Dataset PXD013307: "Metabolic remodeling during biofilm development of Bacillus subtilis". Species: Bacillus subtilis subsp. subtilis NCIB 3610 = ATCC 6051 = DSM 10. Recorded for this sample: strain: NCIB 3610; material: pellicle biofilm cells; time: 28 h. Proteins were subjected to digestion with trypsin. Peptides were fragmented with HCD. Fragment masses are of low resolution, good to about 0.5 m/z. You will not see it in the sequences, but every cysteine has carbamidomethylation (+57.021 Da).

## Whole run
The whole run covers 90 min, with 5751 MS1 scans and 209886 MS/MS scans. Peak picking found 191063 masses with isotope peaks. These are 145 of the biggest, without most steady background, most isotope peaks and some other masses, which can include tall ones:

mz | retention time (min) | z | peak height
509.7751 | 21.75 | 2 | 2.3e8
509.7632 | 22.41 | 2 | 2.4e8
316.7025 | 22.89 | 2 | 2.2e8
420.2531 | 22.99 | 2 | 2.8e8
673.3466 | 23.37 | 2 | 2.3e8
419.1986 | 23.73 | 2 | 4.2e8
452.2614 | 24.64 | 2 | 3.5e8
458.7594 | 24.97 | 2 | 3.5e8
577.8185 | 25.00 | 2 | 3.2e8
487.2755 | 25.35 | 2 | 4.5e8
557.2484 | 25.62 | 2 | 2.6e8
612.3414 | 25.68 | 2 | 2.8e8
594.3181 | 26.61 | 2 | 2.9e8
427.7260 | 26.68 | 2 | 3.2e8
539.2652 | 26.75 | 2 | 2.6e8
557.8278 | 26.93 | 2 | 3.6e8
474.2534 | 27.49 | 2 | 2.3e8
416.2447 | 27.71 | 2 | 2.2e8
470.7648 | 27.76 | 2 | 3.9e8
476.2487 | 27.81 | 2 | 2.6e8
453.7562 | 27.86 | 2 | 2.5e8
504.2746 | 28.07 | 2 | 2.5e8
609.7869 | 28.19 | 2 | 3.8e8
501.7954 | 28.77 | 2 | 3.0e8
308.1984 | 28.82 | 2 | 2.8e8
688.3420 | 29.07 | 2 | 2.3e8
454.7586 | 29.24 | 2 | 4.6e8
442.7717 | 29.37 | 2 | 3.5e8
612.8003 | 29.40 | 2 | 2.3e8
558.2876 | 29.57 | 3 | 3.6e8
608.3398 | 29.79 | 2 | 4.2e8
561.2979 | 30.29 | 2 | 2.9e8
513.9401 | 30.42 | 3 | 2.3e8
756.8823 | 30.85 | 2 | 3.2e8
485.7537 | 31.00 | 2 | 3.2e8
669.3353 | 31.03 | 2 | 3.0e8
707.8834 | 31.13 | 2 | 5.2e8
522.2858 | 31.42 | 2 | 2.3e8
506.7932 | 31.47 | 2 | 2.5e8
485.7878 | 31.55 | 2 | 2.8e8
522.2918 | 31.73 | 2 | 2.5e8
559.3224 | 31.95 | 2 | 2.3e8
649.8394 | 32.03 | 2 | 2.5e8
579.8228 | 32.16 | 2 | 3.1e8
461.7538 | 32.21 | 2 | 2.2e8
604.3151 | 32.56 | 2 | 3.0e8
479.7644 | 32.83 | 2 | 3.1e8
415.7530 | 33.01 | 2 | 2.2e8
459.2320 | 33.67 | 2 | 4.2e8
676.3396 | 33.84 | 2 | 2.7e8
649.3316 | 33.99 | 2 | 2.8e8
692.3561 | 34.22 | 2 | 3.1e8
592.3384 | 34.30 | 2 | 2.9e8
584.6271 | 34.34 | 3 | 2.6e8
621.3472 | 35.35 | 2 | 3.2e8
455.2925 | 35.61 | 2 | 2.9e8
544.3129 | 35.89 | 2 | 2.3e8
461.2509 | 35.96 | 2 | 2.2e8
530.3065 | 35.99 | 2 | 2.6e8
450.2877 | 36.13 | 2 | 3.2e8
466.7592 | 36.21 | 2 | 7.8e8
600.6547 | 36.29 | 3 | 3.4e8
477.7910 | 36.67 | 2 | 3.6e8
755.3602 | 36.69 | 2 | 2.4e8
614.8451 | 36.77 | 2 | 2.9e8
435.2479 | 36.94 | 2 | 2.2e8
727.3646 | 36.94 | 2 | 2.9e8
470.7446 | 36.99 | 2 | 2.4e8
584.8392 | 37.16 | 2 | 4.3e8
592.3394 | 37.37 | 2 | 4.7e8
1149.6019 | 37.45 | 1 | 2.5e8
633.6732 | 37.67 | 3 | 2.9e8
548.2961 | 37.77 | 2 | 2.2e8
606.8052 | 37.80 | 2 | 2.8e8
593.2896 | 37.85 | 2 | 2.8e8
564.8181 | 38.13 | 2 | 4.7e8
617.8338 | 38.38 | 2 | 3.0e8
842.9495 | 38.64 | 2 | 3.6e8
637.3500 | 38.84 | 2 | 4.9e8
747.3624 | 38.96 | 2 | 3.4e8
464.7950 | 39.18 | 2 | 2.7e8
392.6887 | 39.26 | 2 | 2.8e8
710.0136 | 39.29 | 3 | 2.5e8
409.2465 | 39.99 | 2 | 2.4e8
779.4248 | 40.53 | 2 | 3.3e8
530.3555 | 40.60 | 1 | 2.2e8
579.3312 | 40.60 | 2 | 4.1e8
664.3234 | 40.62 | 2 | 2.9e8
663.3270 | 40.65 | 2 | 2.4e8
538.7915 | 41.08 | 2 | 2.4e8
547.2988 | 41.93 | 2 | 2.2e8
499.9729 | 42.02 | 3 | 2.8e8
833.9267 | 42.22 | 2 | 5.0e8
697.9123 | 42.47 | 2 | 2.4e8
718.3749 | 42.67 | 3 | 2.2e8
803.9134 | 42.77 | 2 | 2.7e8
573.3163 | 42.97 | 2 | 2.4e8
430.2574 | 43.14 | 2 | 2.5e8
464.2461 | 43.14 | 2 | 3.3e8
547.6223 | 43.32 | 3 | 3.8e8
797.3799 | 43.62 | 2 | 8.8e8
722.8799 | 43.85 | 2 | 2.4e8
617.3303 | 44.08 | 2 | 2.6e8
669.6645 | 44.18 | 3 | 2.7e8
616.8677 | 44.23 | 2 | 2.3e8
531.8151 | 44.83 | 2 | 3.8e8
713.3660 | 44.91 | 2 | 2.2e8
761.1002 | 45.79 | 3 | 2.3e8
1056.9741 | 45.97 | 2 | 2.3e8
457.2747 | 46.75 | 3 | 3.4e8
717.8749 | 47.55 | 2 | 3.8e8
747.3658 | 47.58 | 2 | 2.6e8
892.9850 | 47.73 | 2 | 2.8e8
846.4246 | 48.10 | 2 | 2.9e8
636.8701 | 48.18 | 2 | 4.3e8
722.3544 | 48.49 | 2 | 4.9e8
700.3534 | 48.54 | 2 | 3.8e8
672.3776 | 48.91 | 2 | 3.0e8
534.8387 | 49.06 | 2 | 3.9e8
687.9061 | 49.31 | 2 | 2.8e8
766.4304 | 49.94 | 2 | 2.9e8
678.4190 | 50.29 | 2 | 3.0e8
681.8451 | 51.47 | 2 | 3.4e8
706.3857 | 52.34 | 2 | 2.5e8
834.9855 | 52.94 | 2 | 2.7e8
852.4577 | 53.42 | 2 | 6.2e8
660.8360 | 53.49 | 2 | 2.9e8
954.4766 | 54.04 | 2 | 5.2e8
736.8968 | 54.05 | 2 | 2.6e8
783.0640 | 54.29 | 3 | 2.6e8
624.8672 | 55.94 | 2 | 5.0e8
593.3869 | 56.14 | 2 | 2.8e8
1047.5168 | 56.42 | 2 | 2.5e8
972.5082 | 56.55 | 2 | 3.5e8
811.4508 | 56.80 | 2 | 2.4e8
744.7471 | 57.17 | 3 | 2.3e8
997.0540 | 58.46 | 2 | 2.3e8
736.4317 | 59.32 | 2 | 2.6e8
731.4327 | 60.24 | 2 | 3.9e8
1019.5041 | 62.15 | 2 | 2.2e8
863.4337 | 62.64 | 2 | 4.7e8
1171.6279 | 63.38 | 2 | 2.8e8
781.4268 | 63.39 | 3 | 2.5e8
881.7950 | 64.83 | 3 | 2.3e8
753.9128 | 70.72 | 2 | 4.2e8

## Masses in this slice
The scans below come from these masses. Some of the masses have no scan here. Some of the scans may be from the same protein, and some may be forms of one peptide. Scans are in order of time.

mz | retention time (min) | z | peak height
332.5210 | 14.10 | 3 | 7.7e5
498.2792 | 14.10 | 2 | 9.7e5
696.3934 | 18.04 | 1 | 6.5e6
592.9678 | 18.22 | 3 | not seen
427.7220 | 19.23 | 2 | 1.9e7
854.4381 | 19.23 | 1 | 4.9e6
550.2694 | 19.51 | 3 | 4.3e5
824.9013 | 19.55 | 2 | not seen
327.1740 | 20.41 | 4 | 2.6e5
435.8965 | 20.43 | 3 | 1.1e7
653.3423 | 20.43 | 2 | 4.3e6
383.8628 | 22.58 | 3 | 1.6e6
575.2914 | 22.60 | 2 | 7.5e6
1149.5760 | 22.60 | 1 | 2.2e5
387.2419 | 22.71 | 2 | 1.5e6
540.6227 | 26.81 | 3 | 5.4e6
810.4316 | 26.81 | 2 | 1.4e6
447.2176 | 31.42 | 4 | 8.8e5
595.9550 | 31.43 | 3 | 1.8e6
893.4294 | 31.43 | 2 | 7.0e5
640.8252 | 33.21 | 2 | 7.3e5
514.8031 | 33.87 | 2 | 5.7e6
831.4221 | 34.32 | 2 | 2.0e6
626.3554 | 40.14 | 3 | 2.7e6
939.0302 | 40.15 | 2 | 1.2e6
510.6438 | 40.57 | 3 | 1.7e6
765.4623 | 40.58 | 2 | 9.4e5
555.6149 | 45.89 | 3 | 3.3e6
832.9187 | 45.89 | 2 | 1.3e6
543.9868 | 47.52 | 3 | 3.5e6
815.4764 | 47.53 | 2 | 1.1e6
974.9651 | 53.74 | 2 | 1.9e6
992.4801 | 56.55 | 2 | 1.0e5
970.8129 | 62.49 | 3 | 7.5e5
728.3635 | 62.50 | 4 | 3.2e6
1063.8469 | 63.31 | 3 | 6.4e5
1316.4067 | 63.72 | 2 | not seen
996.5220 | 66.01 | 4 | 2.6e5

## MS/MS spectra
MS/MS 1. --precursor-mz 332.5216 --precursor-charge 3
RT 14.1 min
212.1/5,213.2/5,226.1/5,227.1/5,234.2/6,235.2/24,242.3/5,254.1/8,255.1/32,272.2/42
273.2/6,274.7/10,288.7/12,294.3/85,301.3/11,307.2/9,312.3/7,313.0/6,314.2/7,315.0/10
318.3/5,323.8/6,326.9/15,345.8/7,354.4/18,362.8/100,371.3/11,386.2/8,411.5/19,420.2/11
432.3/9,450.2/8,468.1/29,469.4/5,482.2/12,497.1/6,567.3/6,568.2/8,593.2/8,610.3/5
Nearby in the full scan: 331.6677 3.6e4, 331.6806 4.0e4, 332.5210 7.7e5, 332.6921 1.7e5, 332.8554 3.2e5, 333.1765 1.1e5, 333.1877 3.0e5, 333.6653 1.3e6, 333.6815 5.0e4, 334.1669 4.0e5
Annotated peaks: 254.1 [b2-H2O or y2-H2O], 255.1 [b2-NH3 or y2-NH3], 272.2 [y2 or b2], 274.7 [b7³⁺], 294.3 [y7³⁺], 314.2 [y5²⁺], 362.8 [y6²⁺ or b6²⁺], 411.5 [b7²⁺], 497.1 [b4], 568.2 [b5]
ID: DRPQARPR (confidence 0.99)
From: Uncharacterized protein YabR (yabR, P37560)

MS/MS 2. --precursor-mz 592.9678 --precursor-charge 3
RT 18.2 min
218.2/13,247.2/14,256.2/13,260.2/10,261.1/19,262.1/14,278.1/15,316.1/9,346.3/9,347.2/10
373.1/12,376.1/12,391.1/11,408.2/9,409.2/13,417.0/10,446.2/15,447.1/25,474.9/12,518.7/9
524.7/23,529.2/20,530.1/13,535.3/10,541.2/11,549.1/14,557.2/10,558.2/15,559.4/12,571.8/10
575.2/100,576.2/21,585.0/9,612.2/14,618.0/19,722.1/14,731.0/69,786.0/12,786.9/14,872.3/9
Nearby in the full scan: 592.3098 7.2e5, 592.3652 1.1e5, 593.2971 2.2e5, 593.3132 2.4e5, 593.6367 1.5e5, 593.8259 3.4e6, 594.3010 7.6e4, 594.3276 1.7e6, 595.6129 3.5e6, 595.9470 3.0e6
Annotated peaks: 346.3 [y3], 612.2 [y5], 618.0 [y11²⁺], 731.0 [y13²⁺]
ID: TSQPEHSVDAIHEAKK (confidence 0.90)
From: Uncharacterized protein YxeQ (yxeQ, P54956)

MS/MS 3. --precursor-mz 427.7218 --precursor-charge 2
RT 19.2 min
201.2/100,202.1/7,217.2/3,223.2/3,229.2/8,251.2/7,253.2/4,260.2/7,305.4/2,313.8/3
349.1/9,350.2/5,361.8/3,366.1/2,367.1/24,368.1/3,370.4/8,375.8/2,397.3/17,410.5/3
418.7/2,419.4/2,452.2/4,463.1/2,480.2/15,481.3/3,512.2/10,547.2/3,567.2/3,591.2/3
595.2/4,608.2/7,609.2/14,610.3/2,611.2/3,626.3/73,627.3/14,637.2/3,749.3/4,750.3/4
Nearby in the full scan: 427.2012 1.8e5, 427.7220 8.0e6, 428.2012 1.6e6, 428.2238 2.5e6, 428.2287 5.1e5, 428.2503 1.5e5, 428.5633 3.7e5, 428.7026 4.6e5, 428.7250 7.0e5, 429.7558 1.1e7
Annotated peaks: 201.2 [a2], 229.2 [b2], 260.2 [y2], 397.3 [y3], 418.7 [prec-H2O²⁺], 512.2 [y4], 567.2 [a5], 595.2 [b5], 609.2 [y5-NH3], 610.3 [y5-NH3 iso1], 626.3 [y5], 627.3 [y5 iso1]
ID: DINDHLK (confidence 0.99)
From: Uncharacterized protein YabR (yabR, P37560)

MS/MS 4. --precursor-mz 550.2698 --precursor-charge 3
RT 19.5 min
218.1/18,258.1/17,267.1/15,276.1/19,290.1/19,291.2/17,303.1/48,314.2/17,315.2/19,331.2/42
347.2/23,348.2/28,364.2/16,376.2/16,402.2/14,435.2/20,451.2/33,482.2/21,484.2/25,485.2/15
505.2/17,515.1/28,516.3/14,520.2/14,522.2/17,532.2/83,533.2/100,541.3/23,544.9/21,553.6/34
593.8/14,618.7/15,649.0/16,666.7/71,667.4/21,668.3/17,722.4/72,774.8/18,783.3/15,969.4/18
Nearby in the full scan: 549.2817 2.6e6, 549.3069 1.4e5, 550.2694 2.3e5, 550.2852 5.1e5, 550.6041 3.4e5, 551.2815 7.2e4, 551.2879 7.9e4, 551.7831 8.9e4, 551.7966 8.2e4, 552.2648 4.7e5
Relative to scan 2, this peptide measures about 128.09 Da lighter. Moved by the same mass, divided by the ion's charge: scan 2's y3 to 218.1 (y2 here), y5 to 484.2 (y4 here), y11²⁺ to 553.6 (y10²⁺ here), y13²⁺ to 666.7 (y12²⁺ here).
Annotated peaks: 218.1 [y2], 347.2 [y3], 435.2 [b12³⁺], 484.2 [y4], 553.6 [y10²⁺], 618.7 [y11²⁺], 666.7 [y12²⁺], 774.8 [y14²⁺], 783.3 [y7], 969.4 [y9]
ID: TSQPEHSVDAIHEAK (confidence 0.99)
From: Uncharacterized protein YxeQ (yxeQ, P54956)

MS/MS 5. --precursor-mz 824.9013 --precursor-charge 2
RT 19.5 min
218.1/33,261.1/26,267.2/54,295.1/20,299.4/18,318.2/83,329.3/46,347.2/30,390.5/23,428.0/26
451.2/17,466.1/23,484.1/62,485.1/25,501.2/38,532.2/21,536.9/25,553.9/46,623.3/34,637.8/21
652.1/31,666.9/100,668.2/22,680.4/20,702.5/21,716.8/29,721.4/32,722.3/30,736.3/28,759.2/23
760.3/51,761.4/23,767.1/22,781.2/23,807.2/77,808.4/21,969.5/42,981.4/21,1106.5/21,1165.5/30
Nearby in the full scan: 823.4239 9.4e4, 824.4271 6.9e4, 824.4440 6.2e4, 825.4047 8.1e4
Same neutral mass as scan 4, at another charge and at about the same time. Shared peaks include that scan's y2, y3, y4, y9, y10²⁺ and y12²⁺.
Annotated peaks: 218.1 [y2], 347.2 [y3], 484.1 [y4], 485.1 [y4 iso1], 553.9 [y10²⁺], 666.9 [y12²⁺], 680.4 [b6], 969.5 [y9], 981.4 [b9], 1106.5 [y10], 1165.5 [b11]
ID: TSQPEHSVDAIHEAK (confidence 0.99)
From: Uncharacterized protein YxeQ (yxeQ, P54956)

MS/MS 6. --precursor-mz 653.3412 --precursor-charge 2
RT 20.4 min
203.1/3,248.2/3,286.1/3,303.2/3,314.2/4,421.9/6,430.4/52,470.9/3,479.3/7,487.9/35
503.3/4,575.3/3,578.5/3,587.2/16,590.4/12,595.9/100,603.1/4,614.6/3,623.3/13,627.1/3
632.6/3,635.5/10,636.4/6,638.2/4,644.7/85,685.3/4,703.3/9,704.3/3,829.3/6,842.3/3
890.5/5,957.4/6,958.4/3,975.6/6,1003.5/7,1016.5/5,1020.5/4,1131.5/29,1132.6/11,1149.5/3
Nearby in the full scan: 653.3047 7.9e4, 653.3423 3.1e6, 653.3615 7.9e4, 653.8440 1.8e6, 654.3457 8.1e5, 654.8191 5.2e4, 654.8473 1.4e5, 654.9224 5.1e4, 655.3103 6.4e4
Annotated peaks: 203.1 [b2], 286.1 [y2-NH3], 303.2 [y2], 314.2 [b3-H2O], 430.4 [y7²⁺], 487.9 [y8²⁺], 503.3 [y4], 575.3 [a5], 587.2 [y10-H2O²⁺ or y10-NH3²⁺], 590.4 [y5], 595.9 [y10²⁺], 603.1 [b5], 644.7 [prec-H2O²⁺], 703.3 [y6], 704.3 [y6 iso1], 890.5 [b8], 957.4 [y8-NH3], 958.4 [y8-NH3 iso1], 1003.5 [b9], 1131.5 [b10], 1132.6 [b10 iso1]
ID: DSEDRLSSLKR (confidence 0.99)
From: Uncharacterized protein YabR (yabR, P37560)

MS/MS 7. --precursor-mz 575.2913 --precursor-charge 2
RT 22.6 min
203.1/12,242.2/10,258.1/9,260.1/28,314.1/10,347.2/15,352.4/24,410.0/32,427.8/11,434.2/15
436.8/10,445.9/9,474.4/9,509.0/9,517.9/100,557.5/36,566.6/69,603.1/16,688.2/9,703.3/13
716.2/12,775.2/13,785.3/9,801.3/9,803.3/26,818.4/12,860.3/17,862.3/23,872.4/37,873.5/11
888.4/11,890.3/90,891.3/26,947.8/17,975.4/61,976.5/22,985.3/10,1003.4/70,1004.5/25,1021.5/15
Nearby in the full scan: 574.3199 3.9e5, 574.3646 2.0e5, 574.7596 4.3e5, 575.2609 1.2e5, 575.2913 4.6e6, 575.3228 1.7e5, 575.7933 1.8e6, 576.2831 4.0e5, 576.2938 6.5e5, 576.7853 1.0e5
Compared with scan 6, this peptide measures about 156.10 Da lighter. Recurring here: scan 6's b2, b5, b8 and b9. Shifted by that mass, divided by the ion's charge: scan 6's y4 to 347.2 (y3 here), y5 to 434.2 (y4 here), y7²⁺ to 352.4 (y6²⁺ here), y8²⁺ to 410.0 (y7²⁺ here), y10²⁺ to 517.9 (y9²⁺ here).
Annotated peaks: 203.1 [b2], 242.2 [y2-H2O], 260.1 [y2], 314.1 [b3-H2O], 347.2 [y3], 352.4 [y6²⁺], 410.0 [y7²⁺], 434.2 [y4], 474.4 [y8²⁺], 517.9 [y9²⁺], 566.6 [prec-H2O²⁺], 603.1 [b5], 688.2 [a6], 703.3 [y6], 716.2 [b6], 785.3 [b7-H2O], 803.3 [b7], 818.4 [y7], 862.3 [a8], 872.4 [b8-H2O], 873.5 [b8-H2O iso1], 890.3 [b8], 891.3 [b8 iso1], 1003.4 [b9], 1004.5 [b9 iso1]
ID: DSEDRLSSLK (confidence 0.99)
From: Uncharacterized protein YabR (yabR, P37560)

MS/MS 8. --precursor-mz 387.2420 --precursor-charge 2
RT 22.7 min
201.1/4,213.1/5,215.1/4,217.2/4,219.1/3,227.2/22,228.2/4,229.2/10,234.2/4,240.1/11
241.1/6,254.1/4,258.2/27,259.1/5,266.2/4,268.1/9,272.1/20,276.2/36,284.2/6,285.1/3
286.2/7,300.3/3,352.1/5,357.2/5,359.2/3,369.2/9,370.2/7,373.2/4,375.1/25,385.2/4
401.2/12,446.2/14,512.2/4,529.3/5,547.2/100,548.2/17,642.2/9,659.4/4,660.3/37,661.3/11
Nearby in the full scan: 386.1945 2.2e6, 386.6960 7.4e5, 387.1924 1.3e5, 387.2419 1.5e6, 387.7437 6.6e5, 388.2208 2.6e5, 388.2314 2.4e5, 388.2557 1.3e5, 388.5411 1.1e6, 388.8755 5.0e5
Annotated peaks: 227.2 [b2], 258.2 [y2-H2O], 276.2 [y2], 300.3 [a3], 357.2 [y3-H2O], 375.1 [y3], 446.2 [y4], 529.3 [y5-H2O], 547.2 [y5], 548.2 [y5 iso1], 660.3 [y6], 661.3 [y6 iso1]
ID: IITAVEK (confidence 0.90)
From: Uncharacterized protein YxeQ (yxeQ, P54956)

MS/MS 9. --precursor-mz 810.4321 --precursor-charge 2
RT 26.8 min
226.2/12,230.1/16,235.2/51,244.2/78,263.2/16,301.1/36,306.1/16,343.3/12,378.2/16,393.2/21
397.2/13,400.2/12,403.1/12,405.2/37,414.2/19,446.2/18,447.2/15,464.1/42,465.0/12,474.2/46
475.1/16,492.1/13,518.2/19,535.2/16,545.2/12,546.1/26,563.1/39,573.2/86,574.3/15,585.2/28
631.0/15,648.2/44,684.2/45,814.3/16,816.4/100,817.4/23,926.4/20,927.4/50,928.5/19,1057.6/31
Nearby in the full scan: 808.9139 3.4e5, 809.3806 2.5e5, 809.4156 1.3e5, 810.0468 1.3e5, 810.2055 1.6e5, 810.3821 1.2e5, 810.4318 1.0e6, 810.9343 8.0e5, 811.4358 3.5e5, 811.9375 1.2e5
Annotated peaks: 226.2 [y2-H2O], 235.2 [a2], 244.2 [y2], 263.2 [b2], 343.3 [y3], 378.2 [b3], 397.2 [y4-NH3], 414.2 [y4], 464.1 [a4], 474.2 [b4-H2O], 492.1 [b4], 535.2 [a5], 545.2 [b5-H2O], 546.1 [b5-NH3], 563.1 [b5], 648.2 [y6], 816.4 [y8], 817.4 [y8 iso1], 1057.6 [y10]
ID: VYDNAIQPAPHAVPK (confidence 0.99)
From: Uncharacterized protein YxeQ (yxeQ, P54956)

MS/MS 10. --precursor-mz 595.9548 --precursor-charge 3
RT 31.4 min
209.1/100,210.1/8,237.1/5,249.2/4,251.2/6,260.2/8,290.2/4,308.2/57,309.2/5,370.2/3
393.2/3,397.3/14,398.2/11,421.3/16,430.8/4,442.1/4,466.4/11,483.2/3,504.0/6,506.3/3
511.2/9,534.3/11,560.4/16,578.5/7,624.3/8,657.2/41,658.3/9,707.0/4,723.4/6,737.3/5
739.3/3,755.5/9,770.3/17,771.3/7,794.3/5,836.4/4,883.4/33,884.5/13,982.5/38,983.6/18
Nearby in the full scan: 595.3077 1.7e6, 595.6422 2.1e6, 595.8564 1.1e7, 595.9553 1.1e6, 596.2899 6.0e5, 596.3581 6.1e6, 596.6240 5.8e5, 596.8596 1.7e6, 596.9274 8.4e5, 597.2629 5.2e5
Annotated peaks: 249.2 [a2], 370.2 [y7²⁺], 624.3 [y12-H2O²⁺], 707.0 [y13²⁺], 739.3 [y7], 755.5 [y14²⁺]
ID: IYPFCSAAHHAADAVR (confidence 0.90)
From: Uncharacterized protein YxeQ (yxeQ, P54956)

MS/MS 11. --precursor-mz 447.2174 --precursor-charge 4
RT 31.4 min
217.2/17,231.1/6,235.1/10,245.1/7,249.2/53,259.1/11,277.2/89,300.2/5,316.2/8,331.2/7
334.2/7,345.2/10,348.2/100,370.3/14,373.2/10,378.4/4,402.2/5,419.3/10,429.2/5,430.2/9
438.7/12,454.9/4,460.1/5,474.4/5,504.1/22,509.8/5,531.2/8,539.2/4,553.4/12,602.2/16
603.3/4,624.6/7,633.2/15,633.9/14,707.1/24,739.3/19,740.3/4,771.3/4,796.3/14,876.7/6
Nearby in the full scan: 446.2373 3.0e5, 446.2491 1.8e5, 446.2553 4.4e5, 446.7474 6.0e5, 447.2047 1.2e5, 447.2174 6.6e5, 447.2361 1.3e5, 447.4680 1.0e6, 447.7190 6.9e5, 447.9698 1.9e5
The same neutral mass as scan 10, at another charge and at about the same time. The peaks in common include scan 10's y7, y7²⁺ and y13²⁺.
Annotated peaks: 249.2 [a2], 259.1 [b2-H2O], 277.2 [b2], 345.2 [y3], 370.3 [y7²⁺], 419.3 [b11³⁺], 430.2 [y8-NH3²⁺ or y8-H2O²⁺], 438.7 [y8²⁺], 460.1 [y4], 474.4 [y9²⁺], 509.8 [y10²⁺], 531.2 [y5], 553.4 [y11²⁺], 602.2 [y6], 603.3 [y6 iso1], 633.2 [y12²⁺], 707.1 [y13²⁺], 739.3 [y7]
ID: IYPFCSAAHHAADAVR (confidence 0.99)
From: Uncharacterized protein YxeQ (yxeQ, P54956)

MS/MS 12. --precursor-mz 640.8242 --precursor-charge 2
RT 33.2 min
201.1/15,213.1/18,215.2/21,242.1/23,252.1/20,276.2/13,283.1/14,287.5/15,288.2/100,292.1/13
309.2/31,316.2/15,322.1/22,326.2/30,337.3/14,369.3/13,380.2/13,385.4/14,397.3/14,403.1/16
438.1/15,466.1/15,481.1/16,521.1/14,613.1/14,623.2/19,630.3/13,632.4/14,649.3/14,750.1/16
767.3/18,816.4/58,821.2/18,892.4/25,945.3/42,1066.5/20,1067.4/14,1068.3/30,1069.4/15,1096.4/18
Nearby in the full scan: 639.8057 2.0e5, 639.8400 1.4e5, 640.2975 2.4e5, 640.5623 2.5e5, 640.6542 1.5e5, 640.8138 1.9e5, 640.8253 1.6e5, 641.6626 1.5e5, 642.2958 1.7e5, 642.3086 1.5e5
Annotated peaks: 242.1 [b3], 288.2 [y2-H2O], 521.1 [y5], 649.3 [y6], 750.1 [y7], 821.2 [y8], 892.4 [y9], 1096.4 [y11]
ID: AIGFAATQSAGMR (confidence 0.99)
From: Uncharacterized protein YxeQ (yxeQ, P54956)

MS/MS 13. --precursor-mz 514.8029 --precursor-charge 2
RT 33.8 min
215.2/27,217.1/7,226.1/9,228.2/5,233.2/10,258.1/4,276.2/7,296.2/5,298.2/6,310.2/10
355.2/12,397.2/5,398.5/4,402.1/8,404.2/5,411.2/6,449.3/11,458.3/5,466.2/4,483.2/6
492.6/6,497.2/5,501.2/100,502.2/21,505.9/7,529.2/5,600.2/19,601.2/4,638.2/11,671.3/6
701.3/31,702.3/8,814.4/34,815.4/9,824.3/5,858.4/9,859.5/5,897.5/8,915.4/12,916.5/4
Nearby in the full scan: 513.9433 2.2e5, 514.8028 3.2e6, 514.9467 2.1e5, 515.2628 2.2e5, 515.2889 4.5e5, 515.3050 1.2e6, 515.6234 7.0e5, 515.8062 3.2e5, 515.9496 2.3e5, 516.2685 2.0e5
Annotated peaks: 215.2 [b2], 258.1 [y2-H2O], 310.2 [b3-H2O], 404.2 [y3], 411.2 [b4-H2O], 449.3 [y8-H2O²⁺], 458.3 [y8²⁺], 483.2 [y4-H2O], 501.2 [y4], 502.2 [y4 iso1], 505.9 [prec-H2O²⁺], 600.2 [y5], 601.2 [y5 iso1], 701.3 [y6], 702.3 [y6 iso1], 814.4 [y7], 815.4 [y7 iso1], 897.5 [y8-H2O], 915.4 [y8], 916.5 [y8 iso1]
ID: LTLTVPQEK (confidence 0.99)
From: Uncharacterized protein YxeQ (yxeQ, P54956)

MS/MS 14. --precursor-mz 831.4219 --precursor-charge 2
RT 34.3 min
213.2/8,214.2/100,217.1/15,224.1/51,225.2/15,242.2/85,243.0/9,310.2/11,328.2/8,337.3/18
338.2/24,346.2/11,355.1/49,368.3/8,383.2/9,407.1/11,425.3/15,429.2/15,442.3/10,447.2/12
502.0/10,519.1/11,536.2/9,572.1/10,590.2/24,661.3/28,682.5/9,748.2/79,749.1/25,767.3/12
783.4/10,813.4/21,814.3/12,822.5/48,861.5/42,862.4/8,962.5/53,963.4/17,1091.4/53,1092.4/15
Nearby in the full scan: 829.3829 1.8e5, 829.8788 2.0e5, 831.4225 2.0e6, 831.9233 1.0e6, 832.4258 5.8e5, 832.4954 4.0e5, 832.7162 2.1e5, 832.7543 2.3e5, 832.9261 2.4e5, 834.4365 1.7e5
Annotated peaks: 214.2 [a2], 224.1 [b2-H2O], 242.2 [b2], 337.3 [b3-H2O], 338.2 [b3-NH3], 355.1 [b3], 425.3 [b4-NH3], 442.3 [b4], 519.1 [y4], 590.2 [y5], 661.3 [y6], 748.2 [y7], 749.1 [y7 iso1], 767.3 [y14²⁺], 822.5 [prec-H2O²⁺], 861.5 [y8], 862.4 [y8 iso1], 962.5 [y9], 963.4 [y9 iso1], 1091.4 [y10], 1092.4 [y10 iso1]
ID: QLISEETISAANTER (confidence 0.99)
From: Uncharacterized protein YxeQ (yxeQ, P54956)

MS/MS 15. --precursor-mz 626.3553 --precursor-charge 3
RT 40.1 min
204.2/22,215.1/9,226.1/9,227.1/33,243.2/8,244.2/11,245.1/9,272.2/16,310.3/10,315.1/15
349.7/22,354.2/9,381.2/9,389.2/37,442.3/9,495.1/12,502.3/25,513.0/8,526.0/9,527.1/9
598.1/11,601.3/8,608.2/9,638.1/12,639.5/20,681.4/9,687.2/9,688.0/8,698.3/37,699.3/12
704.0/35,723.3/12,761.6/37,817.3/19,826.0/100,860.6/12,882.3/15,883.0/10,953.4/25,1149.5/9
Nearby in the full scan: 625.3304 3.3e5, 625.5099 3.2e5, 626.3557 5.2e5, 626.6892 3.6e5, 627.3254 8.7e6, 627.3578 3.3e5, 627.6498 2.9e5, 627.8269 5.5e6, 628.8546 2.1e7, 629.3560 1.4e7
Annotated peaks: 204.2 [y2], 227.1 [b2], 315.1 [y3-NH3], 349.7 [y7²⁺], 389.2 [y4], 502.3 [y5], 601.3 [y6], 681.4 [y7-NH3], 698.3 [y7], 699.3 [y7 iso1], 704.0 [y14²⁺], 761.6 [y15²⁺], 826.0 [y16²⁺], 882.3 [y17²⁺]
ID: LIEDEGGRPLVPVIGQGK (confidence 0.99)
From: Uncharacterized protein YxeQ (yxeQ, P54956)

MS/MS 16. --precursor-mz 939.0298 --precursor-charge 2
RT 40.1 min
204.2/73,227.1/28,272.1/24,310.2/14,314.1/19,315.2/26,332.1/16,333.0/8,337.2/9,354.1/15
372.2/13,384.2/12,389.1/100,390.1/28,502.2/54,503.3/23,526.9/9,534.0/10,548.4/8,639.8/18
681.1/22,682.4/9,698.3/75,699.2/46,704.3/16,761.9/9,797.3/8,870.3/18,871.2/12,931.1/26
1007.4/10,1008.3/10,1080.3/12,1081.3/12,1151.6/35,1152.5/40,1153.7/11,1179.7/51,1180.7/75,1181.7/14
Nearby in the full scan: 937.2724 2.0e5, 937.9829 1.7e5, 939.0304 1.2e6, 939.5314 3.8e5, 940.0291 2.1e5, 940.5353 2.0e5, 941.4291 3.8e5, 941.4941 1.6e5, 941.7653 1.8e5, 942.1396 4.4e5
Same neutral mass as scan 15, in a different charge state and at about the same time. Shared peaks include scan 15's b2, y2, y4, y5, y7, y14²⁺ and y15²⁺.
Annotated peaks: 204.2 [y2], 227.1 [b2], 314.1 [y3-H2O], 315.2 [y3-NH3], 332.1 [y3], 372.2 [y4-NH3], 389.1 [y4], 390.1 [y4 iso1], 502.2 [y5], 503.3 [y5 iso1], 639.8 [y13²⁺], 698.3 [y7], 704.3 [y14²⁺], 761.9 [y15²⁺], 797.3 [y8], 870.3 [b8], 871.2 [b8 iso1], 1007.4 [y10], 1179.7 [b11]
ID: LIEDEGGRPLVPVIGQGK (confidence 0.99)
From: Uncharacterized protein YxeQ (yxeQ, P54956)

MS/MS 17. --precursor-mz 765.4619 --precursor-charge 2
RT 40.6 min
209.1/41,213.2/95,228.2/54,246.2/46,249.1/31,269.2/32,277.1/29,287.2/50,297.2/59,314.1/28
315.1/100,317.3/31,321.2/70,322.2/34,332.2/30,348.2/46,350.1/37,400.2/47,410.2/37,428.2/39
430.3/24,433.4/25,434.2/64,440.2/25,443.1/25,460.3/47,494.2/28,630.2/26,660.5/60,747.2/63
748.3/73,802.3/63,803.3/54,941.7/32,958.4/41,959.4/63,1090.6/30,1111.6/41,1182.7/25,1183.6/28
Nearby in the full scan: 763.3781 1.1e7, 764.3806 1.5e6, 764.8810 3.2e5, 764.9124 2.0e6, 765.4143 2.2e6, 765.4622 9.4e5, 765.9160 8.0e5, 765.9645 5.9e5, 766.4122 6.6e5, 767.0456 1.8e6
Annotated peaks: 228.2 [y2-H2O], 246.2 [y2], 317.3 [y3], 348.2 [b3], 400.2 [y8²⁺], 430.3 [y4], 494.2 [b11²⁺], 660.5 [b7 or y14²⁺], 941.7 [y10], 1111.6 [y12], 1182.7 [y13]
ID: PLHAGLAAQAGLLAVK (confidence 0.99)
From: Uncharacterized protein YxeQ (yxeQ, P54956)

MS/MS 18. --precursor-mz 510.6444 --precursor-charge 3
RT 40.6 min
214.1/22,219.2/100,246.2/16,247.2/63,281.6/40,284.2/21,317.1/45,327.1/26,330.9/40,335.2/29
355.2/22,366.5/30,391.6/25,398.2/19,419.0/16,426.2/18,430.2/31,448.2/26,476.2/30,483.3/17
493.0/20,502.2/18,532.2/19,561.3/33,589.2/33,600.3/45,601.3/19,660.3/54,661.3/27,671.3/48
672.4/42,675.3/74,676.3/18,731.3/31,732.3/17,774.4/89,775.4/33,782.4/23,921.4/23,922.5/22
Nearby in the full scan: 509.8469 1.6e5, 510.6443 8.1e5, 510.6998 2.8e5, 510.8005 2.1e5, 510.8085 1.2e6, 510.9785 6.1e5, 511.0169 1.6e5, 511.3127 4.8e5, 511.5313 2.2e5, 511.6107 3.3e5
The same neutral mass as scan 17, at another charge and at about the same time. Shared peaks include that scan's y2, y3 and y4.
Annotated peaks: 246.2 [y2], 317.1 [y3], 330.9 [b7²⁺], 366.5 [b8²⁺], 419.0 [b4], 430.2 [y4], 476.2 [b5], 589.2 [b6], 600.3 [y6], 601.3 [y6 iso1], 660.3 [y14²⁺ or b7], 671.3 [y7], 731.3 [b8], 732.3 [b8 iso1]
ID: PLHAGLAAQAGLLAVK (confidence 0.99)
From: Uncharacterized protein YxeQ (yxeQ, P54956)

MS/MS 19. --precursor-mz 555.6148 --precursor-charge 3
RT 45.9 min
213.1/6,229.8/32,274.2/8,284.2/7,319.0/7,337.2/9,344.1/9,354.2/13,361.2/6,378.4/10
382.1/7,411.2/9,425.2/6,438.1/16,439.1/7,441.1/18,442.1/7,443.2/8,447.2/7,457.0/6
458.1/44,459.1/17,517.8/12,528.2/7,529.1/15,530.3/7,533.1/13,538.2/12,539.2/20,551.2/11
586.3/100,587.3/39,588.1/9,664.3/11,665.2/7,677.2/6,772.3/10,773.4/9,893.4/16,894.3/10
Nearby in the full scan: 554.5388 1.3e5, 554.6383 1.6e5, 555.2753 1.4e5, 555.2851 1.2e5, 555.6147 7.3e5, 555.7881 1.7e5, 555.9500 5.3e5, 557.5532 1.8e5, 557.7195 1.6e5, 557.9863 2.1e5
Annotated peaks: 229.8 [y3²⁺], 319.0 [b3-H2O], 337.2 [b3], 344.1 [y2-NH3], 361.2 [y2], 438.1 [b4], 441.1 [y3-NH3], 447.2 [b8²⁺], 458.1 [y3], 459.1 [y3 iso1], 529.1 [y4], 533.1 [b5-H2O], 551.2 [b5], 586.3 [y5], 587.3 [y5 iso1], 664.3 [b6], 772.3 [y6], 893.4 [b8], 894.3 [b8 iso1]
ID: AQHTLLNDWGAPWR (confidence 0.99)
From: Uncharacterized protein YxeQ (yxeQ, P54956)

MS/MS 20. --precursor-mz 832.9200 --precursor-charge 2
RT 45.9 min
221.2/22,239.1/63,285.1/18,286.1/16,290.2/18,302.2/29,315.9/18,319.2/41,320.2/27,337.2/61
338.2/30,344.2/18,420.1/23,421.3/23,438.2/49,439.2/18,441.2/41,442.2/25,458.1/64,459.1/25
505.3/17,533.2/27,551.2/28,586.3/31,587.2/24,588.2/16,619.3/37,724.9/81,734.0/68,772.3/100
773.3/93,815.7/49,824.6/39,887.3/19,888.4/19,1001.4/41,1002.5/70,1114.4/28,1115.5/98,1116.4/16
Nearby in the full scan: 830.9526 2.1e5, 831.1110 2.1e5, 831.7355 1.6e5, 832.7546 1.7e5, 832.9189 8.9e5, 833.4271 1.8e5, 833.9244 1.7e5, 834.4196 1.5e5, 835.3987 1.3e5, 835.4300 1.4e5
The same neutral mass as scan 19, at another charge and at about the same time. The peaks in common include scan 19's b3, b4, b5, y3, y5 and y6.
Annotated peaks: 319.2 [b3-H2O], 337.2 [b3], 344.2 [y2-NH3], 420.1 [b4-H2O], 438.2 [b4], 439.2 [b4 iso1], 441.2 [y3-NH3], 458.1 [y3], 459.1 [y3 iso1], 533.2 [b5-H2O], 551.2 [b5], 586.3 [y5], 772.3 [y6], 887.3 [y7], 1001.4 [y8], 1114.4 [y9]
ID: AQHTLLNDWGAPWR (confidence 0.99)
From: Uncharacterized protein YxeQ (yxeQ, P54956)

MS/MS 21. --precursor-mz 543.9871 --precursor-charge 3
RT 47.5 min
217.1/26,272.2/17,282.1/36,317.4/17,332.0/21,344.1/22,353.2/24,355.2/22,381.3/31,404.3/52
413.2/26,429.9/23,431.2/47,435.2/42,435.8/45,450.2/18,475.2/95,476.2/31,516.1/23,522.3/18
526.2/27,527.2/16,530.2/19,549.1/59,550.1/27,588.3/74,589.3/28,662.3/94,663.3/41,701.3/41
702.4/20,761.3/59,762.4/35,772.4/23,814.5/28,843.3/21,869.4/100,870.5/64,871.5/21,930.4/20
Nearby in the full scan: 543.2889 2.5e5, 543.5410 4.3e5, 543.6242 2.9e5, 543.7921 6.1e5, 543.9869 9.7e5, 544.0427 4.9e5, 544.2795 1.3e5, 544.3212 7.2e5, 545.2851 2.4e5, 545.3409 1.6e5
Annotated peaks: 381.3 [b8²⁺], 404.3 [y4], 429.9 [b9²⁺], 435.2 [y9²⁺], 450.2 [b5], 475.2 [y5], 476.2 [y5 iso1], 522.3 [b11²⁺], 549.1 [b6], 550.1 [b6 iso1], 588.3 [y6], 589.3 [y6 iso1], 662.3 [b7], 663.3 [b7 iso1], 701.3 [y7], 702.4 [y7 iso1], 761.3 [b8], 762.4 [b8 iso1], 772.4 [y8], 869.4 [y9], 870.5 [y9 iso1]
ID: GHPSAVIVPALIASAAR (confidence 0.99)
From: Uncharacterized protein YxeQ (yxeQ, P54956)

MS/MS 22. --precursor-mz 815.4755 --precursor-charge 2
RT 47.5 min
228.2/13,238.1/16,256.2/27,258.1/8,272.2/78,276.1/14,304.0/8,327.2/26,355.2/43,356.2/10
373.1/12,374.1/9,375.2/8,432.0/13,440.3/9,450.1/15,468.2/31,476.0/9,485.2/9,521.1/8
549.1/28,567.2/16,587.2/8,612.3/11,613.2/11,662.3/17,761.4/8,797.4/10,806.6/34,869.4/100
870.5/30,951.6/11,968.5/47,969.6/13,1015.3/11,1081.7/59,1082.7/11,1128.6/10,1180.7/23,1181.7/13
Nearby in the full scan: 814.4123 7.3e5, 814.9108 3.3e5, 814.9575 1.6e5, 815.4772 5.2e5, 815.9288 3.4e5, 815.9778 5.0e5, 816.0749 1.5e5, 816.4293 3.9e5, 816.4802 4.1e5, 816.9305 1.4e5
Same neutral mass as scan 21, in a different charge state and at about the same time. The peaks in common include scan 21's b5, b6, b7, b8 and y9.
Annotated peaks: 228.2 [y2-H2O], 432.0 [b5-H2O], 450.1 [b5], 485.2 [y10²⁺], 521.1 [a6], 549.1 [b6], 662.3 [b7], 761.4 [b8], 806.6 [prec-H2O²⁺], 869.4 [y9], 870.5 [y9 iso1], 951.6 [y10-NH3], 968.5 [y10], 969.6 [y10 iso1], 1081.7 [y11], 1082.7 [y11 iso1], 1180.7 [y12], 1181.7 [y12 iso1]
ID: GHPSAVIVPALIASAAR (confidence 0.90)
From: Uncharacterized protein YxeQ (yxeQ, P54956)

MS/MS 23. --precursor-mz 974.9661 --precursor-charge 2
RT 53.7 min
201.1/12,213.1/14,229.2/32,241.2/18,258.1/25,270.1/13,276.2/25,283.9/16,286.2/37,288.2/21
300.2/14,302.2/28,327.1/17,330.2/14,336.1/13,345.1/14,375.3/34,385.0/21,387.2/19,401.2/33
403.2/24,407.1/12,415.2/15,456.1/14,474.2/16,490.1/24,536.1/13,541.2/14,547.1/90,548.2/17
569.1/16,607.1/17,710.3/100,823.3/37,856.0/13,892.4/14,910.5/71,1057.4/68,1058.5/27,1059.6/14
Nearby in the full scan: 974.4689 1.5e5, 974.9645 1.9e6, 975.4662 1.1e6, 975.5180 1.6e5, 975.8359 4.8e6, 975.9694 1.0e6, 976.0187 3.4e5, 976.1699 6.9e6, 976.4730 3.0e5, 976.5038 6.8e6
Annotated peaks: 258.1 [a3 or y2-H2O], 276.2 [y2], 286.2 [b3], 375.3 [y3], 401.2 [b4], 490.1 [y4], 547.1 [y5], 548.2 [y5 iso1], 569.1 [b6-H2O], 710.3 [y6], 823.3 [y7], 892.4 [b9], 910.5 [y8], 1057.4 [y9], 1058.5 [y9 iso1]
ID: TALDGETGFFSLYGDVEK (confidence 0.99)
From: Uncharacterized protein YxeQ (yxeQ, P54956)

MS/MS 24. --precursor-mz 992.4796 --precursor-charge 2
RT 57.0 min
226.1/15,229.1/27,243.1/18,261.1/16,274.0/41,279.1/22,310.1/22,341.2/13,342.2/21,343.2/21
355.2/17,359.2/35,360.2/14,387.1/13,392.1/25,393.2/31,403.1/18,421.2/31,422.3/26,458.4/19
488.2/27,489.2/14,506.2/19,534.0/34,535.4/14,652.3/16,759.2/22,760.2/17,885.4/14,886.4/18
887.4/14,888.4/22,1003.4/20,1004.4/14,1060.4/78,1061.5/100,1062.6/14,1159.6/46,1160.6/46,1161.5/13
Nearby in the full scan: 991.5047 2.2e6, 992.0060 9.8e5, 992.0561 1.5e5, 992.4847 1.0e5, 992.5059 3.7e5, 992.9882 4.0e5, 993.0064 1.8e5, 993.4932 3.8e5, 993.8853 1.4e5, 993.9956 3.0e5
Annotated peaks: no assignments
ID: none found

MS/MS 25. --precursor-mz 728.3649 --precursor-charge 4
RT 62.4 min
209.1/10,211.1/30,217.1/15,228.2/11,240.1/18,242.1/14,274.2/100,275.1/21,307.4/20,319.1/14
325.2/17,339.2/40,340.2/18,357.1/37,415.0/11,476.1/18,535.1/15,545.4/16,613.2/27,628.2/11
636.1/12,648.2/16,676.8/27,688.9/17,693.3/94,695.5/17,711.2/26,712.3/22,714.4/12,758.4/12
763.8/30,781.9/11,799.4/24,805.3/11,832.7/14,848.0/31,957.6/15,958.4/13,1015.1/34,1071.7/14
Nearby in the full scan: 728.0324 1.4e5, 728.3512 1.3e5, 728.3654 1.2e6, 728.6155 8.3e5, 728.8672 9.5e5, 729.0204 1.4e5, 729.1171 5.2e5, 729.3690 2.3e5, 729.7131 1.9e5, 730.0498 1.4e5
Annotated peaks: 240.1 [b3], 274.2 [y2], 357.1 [y6²⁺], 476.1 [y4], 545.4 [y9²⁺], 613.2 [y5], 676.8 [y18³⁺], 693.3 [b14²⁺], 712.3 [y6], 714.4 [y19³⁺], 763.8 [y13²⁺], 781.9 [y21³⁺], 957.6 [y17²⁺]
ID: AAPLQSAMLNGFIAHALDFDDVHSDVR (confidence 0.90)
From: Uncharacterized protein YxeQ (yxeQ, P54956)

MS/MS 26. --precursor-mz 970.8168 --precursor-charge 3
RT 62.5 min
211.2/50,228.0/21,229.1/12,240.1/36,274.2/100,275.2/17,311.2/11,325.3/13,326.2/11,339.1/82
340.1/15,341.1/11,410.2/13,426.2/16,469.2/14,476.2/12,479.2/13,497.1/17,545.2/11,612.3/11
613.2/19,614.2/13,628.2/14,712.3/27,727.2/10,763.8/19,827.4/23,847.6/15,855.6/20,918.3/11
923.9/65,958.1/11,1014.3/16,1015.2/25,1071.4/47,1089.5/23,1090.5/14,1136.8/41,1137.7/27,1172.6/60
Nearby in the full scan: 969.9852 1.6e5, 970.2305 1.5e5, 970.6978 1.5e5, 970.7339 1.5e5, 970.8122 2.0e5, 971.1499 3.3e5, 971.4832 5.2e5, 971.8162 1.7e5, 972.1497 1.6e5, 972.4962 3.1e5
Same neutral mass as scan 25, at another charge and at about the same time. Shared peaks include scan 25's b3, y2, y4, y5, y6, y9²⁺ and y13²⁺.
Annotated peaks: 240.1 [b3], 274.2 [y2], 476.2 [y4], 545.2 [y9²⁺], 613.2 [y5], 712.3 [y6], 763.8 [y13²⁺], 827.4 [y7], 855.6 [y15²⁺], 923.9 [y25³⁺], 1014.3 [y18²⁺], 1071.4 [y19²⁺], 1089.5 [y9], 1090.5 [y9 iso1], 1136.8 [y20²⁺]
ID: AAPLQSAMLNGFIAHALDFDDVHSDVR (confidence 0.90)
From: Uncharacterized protein YxeQ (yxeQ, P54956)

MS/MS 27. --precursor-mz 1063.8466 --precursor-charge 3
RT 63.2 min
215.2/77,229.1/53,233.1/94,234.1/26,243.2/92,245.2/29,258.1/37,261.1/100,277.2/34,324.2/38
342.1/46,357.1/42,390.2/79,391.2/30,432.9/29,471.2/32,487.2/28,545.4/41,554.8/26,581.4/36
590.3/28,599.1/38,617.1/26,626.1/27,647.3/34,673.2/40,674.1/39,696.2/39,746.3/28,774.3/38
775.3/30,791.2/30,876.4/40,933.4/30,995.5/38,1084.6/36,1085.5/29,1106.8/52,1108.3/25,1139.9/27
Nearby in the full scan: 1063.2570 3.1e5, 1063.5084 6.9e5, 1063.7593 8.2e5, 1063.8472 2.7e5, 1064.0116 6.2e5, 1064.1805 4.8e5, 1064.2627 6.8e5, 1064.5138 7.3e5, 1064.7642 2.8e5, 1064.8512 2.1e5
Annotated peaks: 324.2 [y5²⁺], 554.8 [b11²⁺], 590.3 [b12²⁺], 626.1 [b13²⁺], 647.3 [y5], 876.4 [y7], 995.5 [b10], 1108.3 [b11]
ID: GWHNTGTLGAIAAACAVGYAEELTQEELEK (confidence 0.60)
From: Uncharacterized protein YxeQ (yxeQ, P54956), if the peptide is right

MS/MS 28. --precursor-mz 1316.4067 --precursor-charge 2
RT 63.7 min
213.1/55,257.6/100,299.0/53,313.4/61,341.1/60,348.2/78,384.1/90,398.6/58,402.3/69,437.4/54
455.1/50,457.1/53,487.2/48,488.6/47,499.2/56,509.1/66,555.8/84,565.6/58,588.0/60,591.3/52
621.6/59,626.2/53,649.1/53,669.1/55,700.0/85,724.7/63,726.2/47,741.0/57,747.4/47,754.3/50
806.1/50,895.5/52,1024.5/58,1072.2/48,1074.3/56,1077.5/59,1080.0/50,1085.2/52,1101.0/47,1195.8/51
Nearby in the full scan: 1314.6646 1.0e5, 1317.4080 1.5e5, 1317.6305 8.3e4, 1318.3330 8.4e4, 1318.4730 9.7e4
Annotated peaks: no assignments
ID: unidentified

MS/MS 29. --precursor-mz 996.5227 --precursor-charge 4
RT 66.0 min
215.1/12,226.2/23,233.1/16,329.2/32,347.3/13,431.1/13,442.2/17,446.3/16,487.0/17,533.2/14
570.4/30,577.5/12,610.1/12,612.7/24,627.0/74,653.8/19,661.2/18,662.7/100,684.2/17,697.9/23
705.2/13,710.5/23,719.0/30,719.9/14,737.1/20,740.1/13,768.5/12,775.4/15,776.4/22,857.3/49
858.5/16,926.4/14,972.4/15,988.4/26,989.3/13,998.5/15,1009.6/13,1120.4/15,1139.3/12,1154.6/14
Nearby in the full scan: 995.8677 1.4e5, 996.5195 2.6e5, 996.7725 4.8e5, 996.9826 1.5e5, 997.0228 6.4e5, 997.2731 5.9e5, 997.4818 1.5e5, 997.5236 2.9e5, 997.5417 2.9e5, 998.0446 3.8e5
Annotated peaks: no assignments
ID: unassigned

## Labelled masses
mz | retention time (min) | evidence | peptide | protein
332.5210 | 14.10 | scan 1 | DRPQARPR | yabR
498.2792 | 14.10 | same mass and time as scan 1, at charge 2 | DRPQARPR | yabR
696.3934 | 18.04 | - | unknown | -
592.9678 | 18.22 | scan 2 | TSQPEHSVDAIHEAKK | yxeQ
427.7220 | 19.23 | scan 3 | DINDHLK | yabR
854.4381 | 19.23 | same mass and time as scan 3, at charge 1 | DINDHLK | yabR
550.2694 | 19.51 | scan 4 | TSQPEHSVDAIHEAK | yxeQ
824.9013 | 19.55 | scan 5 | TSQPEHSVDAIHEAK | yxeQ
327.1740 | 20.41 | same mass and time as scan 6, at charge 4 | DSEDRLSSLKR | yabR
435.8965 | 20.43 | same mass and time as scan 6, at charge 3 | DSEDRLSSLKR | yabR
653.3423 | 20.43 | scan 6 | DSEDRLSSLKR | yabR
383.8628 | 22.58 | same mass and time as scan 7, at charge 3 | DSEDRLSSLK | yabR
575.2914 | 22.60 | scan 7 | DSEDRLSSLK | yabR
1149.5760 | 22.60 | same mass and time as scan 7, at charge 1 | DSEDRLSSLK | yabR
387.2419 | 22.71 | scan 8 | IITAVEK | yxeQ
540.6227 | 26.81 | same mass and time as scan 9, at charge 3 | VYDNAIQPAPHAVPK | yxeQ
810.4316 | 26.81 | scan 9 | VYDNAIQPAPHAVPK | yxeQ
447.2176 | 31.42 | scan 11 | IYPFCSAAHHAADAVR | yxeQ
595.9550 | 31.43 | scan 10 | IYPFCSAAHHAADAVR | yxeQ
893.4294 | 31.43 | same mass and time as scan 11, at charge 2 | IYPFCSAAHHAADAVR | yxeQ
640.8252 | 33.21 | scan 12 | AIGFAATQSAGMR | yxeQ
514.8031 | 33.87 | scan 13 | LTLTVPQEK | yxeQ
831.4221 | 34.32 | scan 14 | QLISEETISAANTER | yxeQ
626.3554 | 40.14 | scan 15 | LIEDEGGRPLVPVIGQGK | yxeQ
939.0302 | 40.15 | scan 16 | LIEDEGGRPLVPVIGQGK | yxeQ
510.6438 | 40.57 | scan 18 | PLHAGLAAQAGLLAVK | yxeQ
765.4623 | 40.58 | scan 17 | PLHAGLAAQAGLLAVK | yxeQ
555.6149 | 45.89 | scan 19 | AQHTLLNDWGAPWR | yxeQ
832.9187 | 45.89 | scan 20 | AQHTLLNDWGAPWR | yxeQ
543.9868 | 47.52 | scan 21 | GHPSAVIVPALIASAAR | yxeQ
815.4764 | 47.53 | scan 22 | GHPSAVIVPALIASAAR | yxeQ
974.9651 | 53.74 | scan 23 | TALDGETGFFSLYGDVEK | yxeQ
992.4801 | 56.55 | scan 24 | unknown | -
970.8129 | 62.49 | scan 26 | AAPLQSAMLNGFIAHALDFDDVHSDVR | yxeQ
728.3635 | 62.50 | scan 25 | AAPLQSAMLNGFIAHALDFDDVHSDVR | yxeQ
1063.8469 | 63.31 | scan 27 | GWHNTGTLGAIAAACAVGYAEELTQEELEK (uncertain) | yxeQ, if the peptide is right
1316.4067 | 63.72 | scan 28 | unknown | -
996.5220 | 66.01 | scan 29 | unknown | -

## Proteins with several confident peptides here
- Scans 1, 3, 6 and 7: 4 peptides of Uncharacterized protein YabR (yabR, P37560). These scans cover residues 45-51, 78-85 and 104-114 of its 128 residues.
- Scans 2, 4, 5, 8, 9, 10, 11, 12, 13, 14, 15, 16, 17, 18, 19, 20, 21, 22, 23, 25 and 26: 14 peptides of Uncharacterized protein YxeQ (yxeQ, P54956). These scans cover residues 16-31, 55-72, 74-117, 179-191, 200-215, 226-257, 267-297, 362-376, 416-424 and 428-434 of its 445 residues. Scan 27 may belong here too.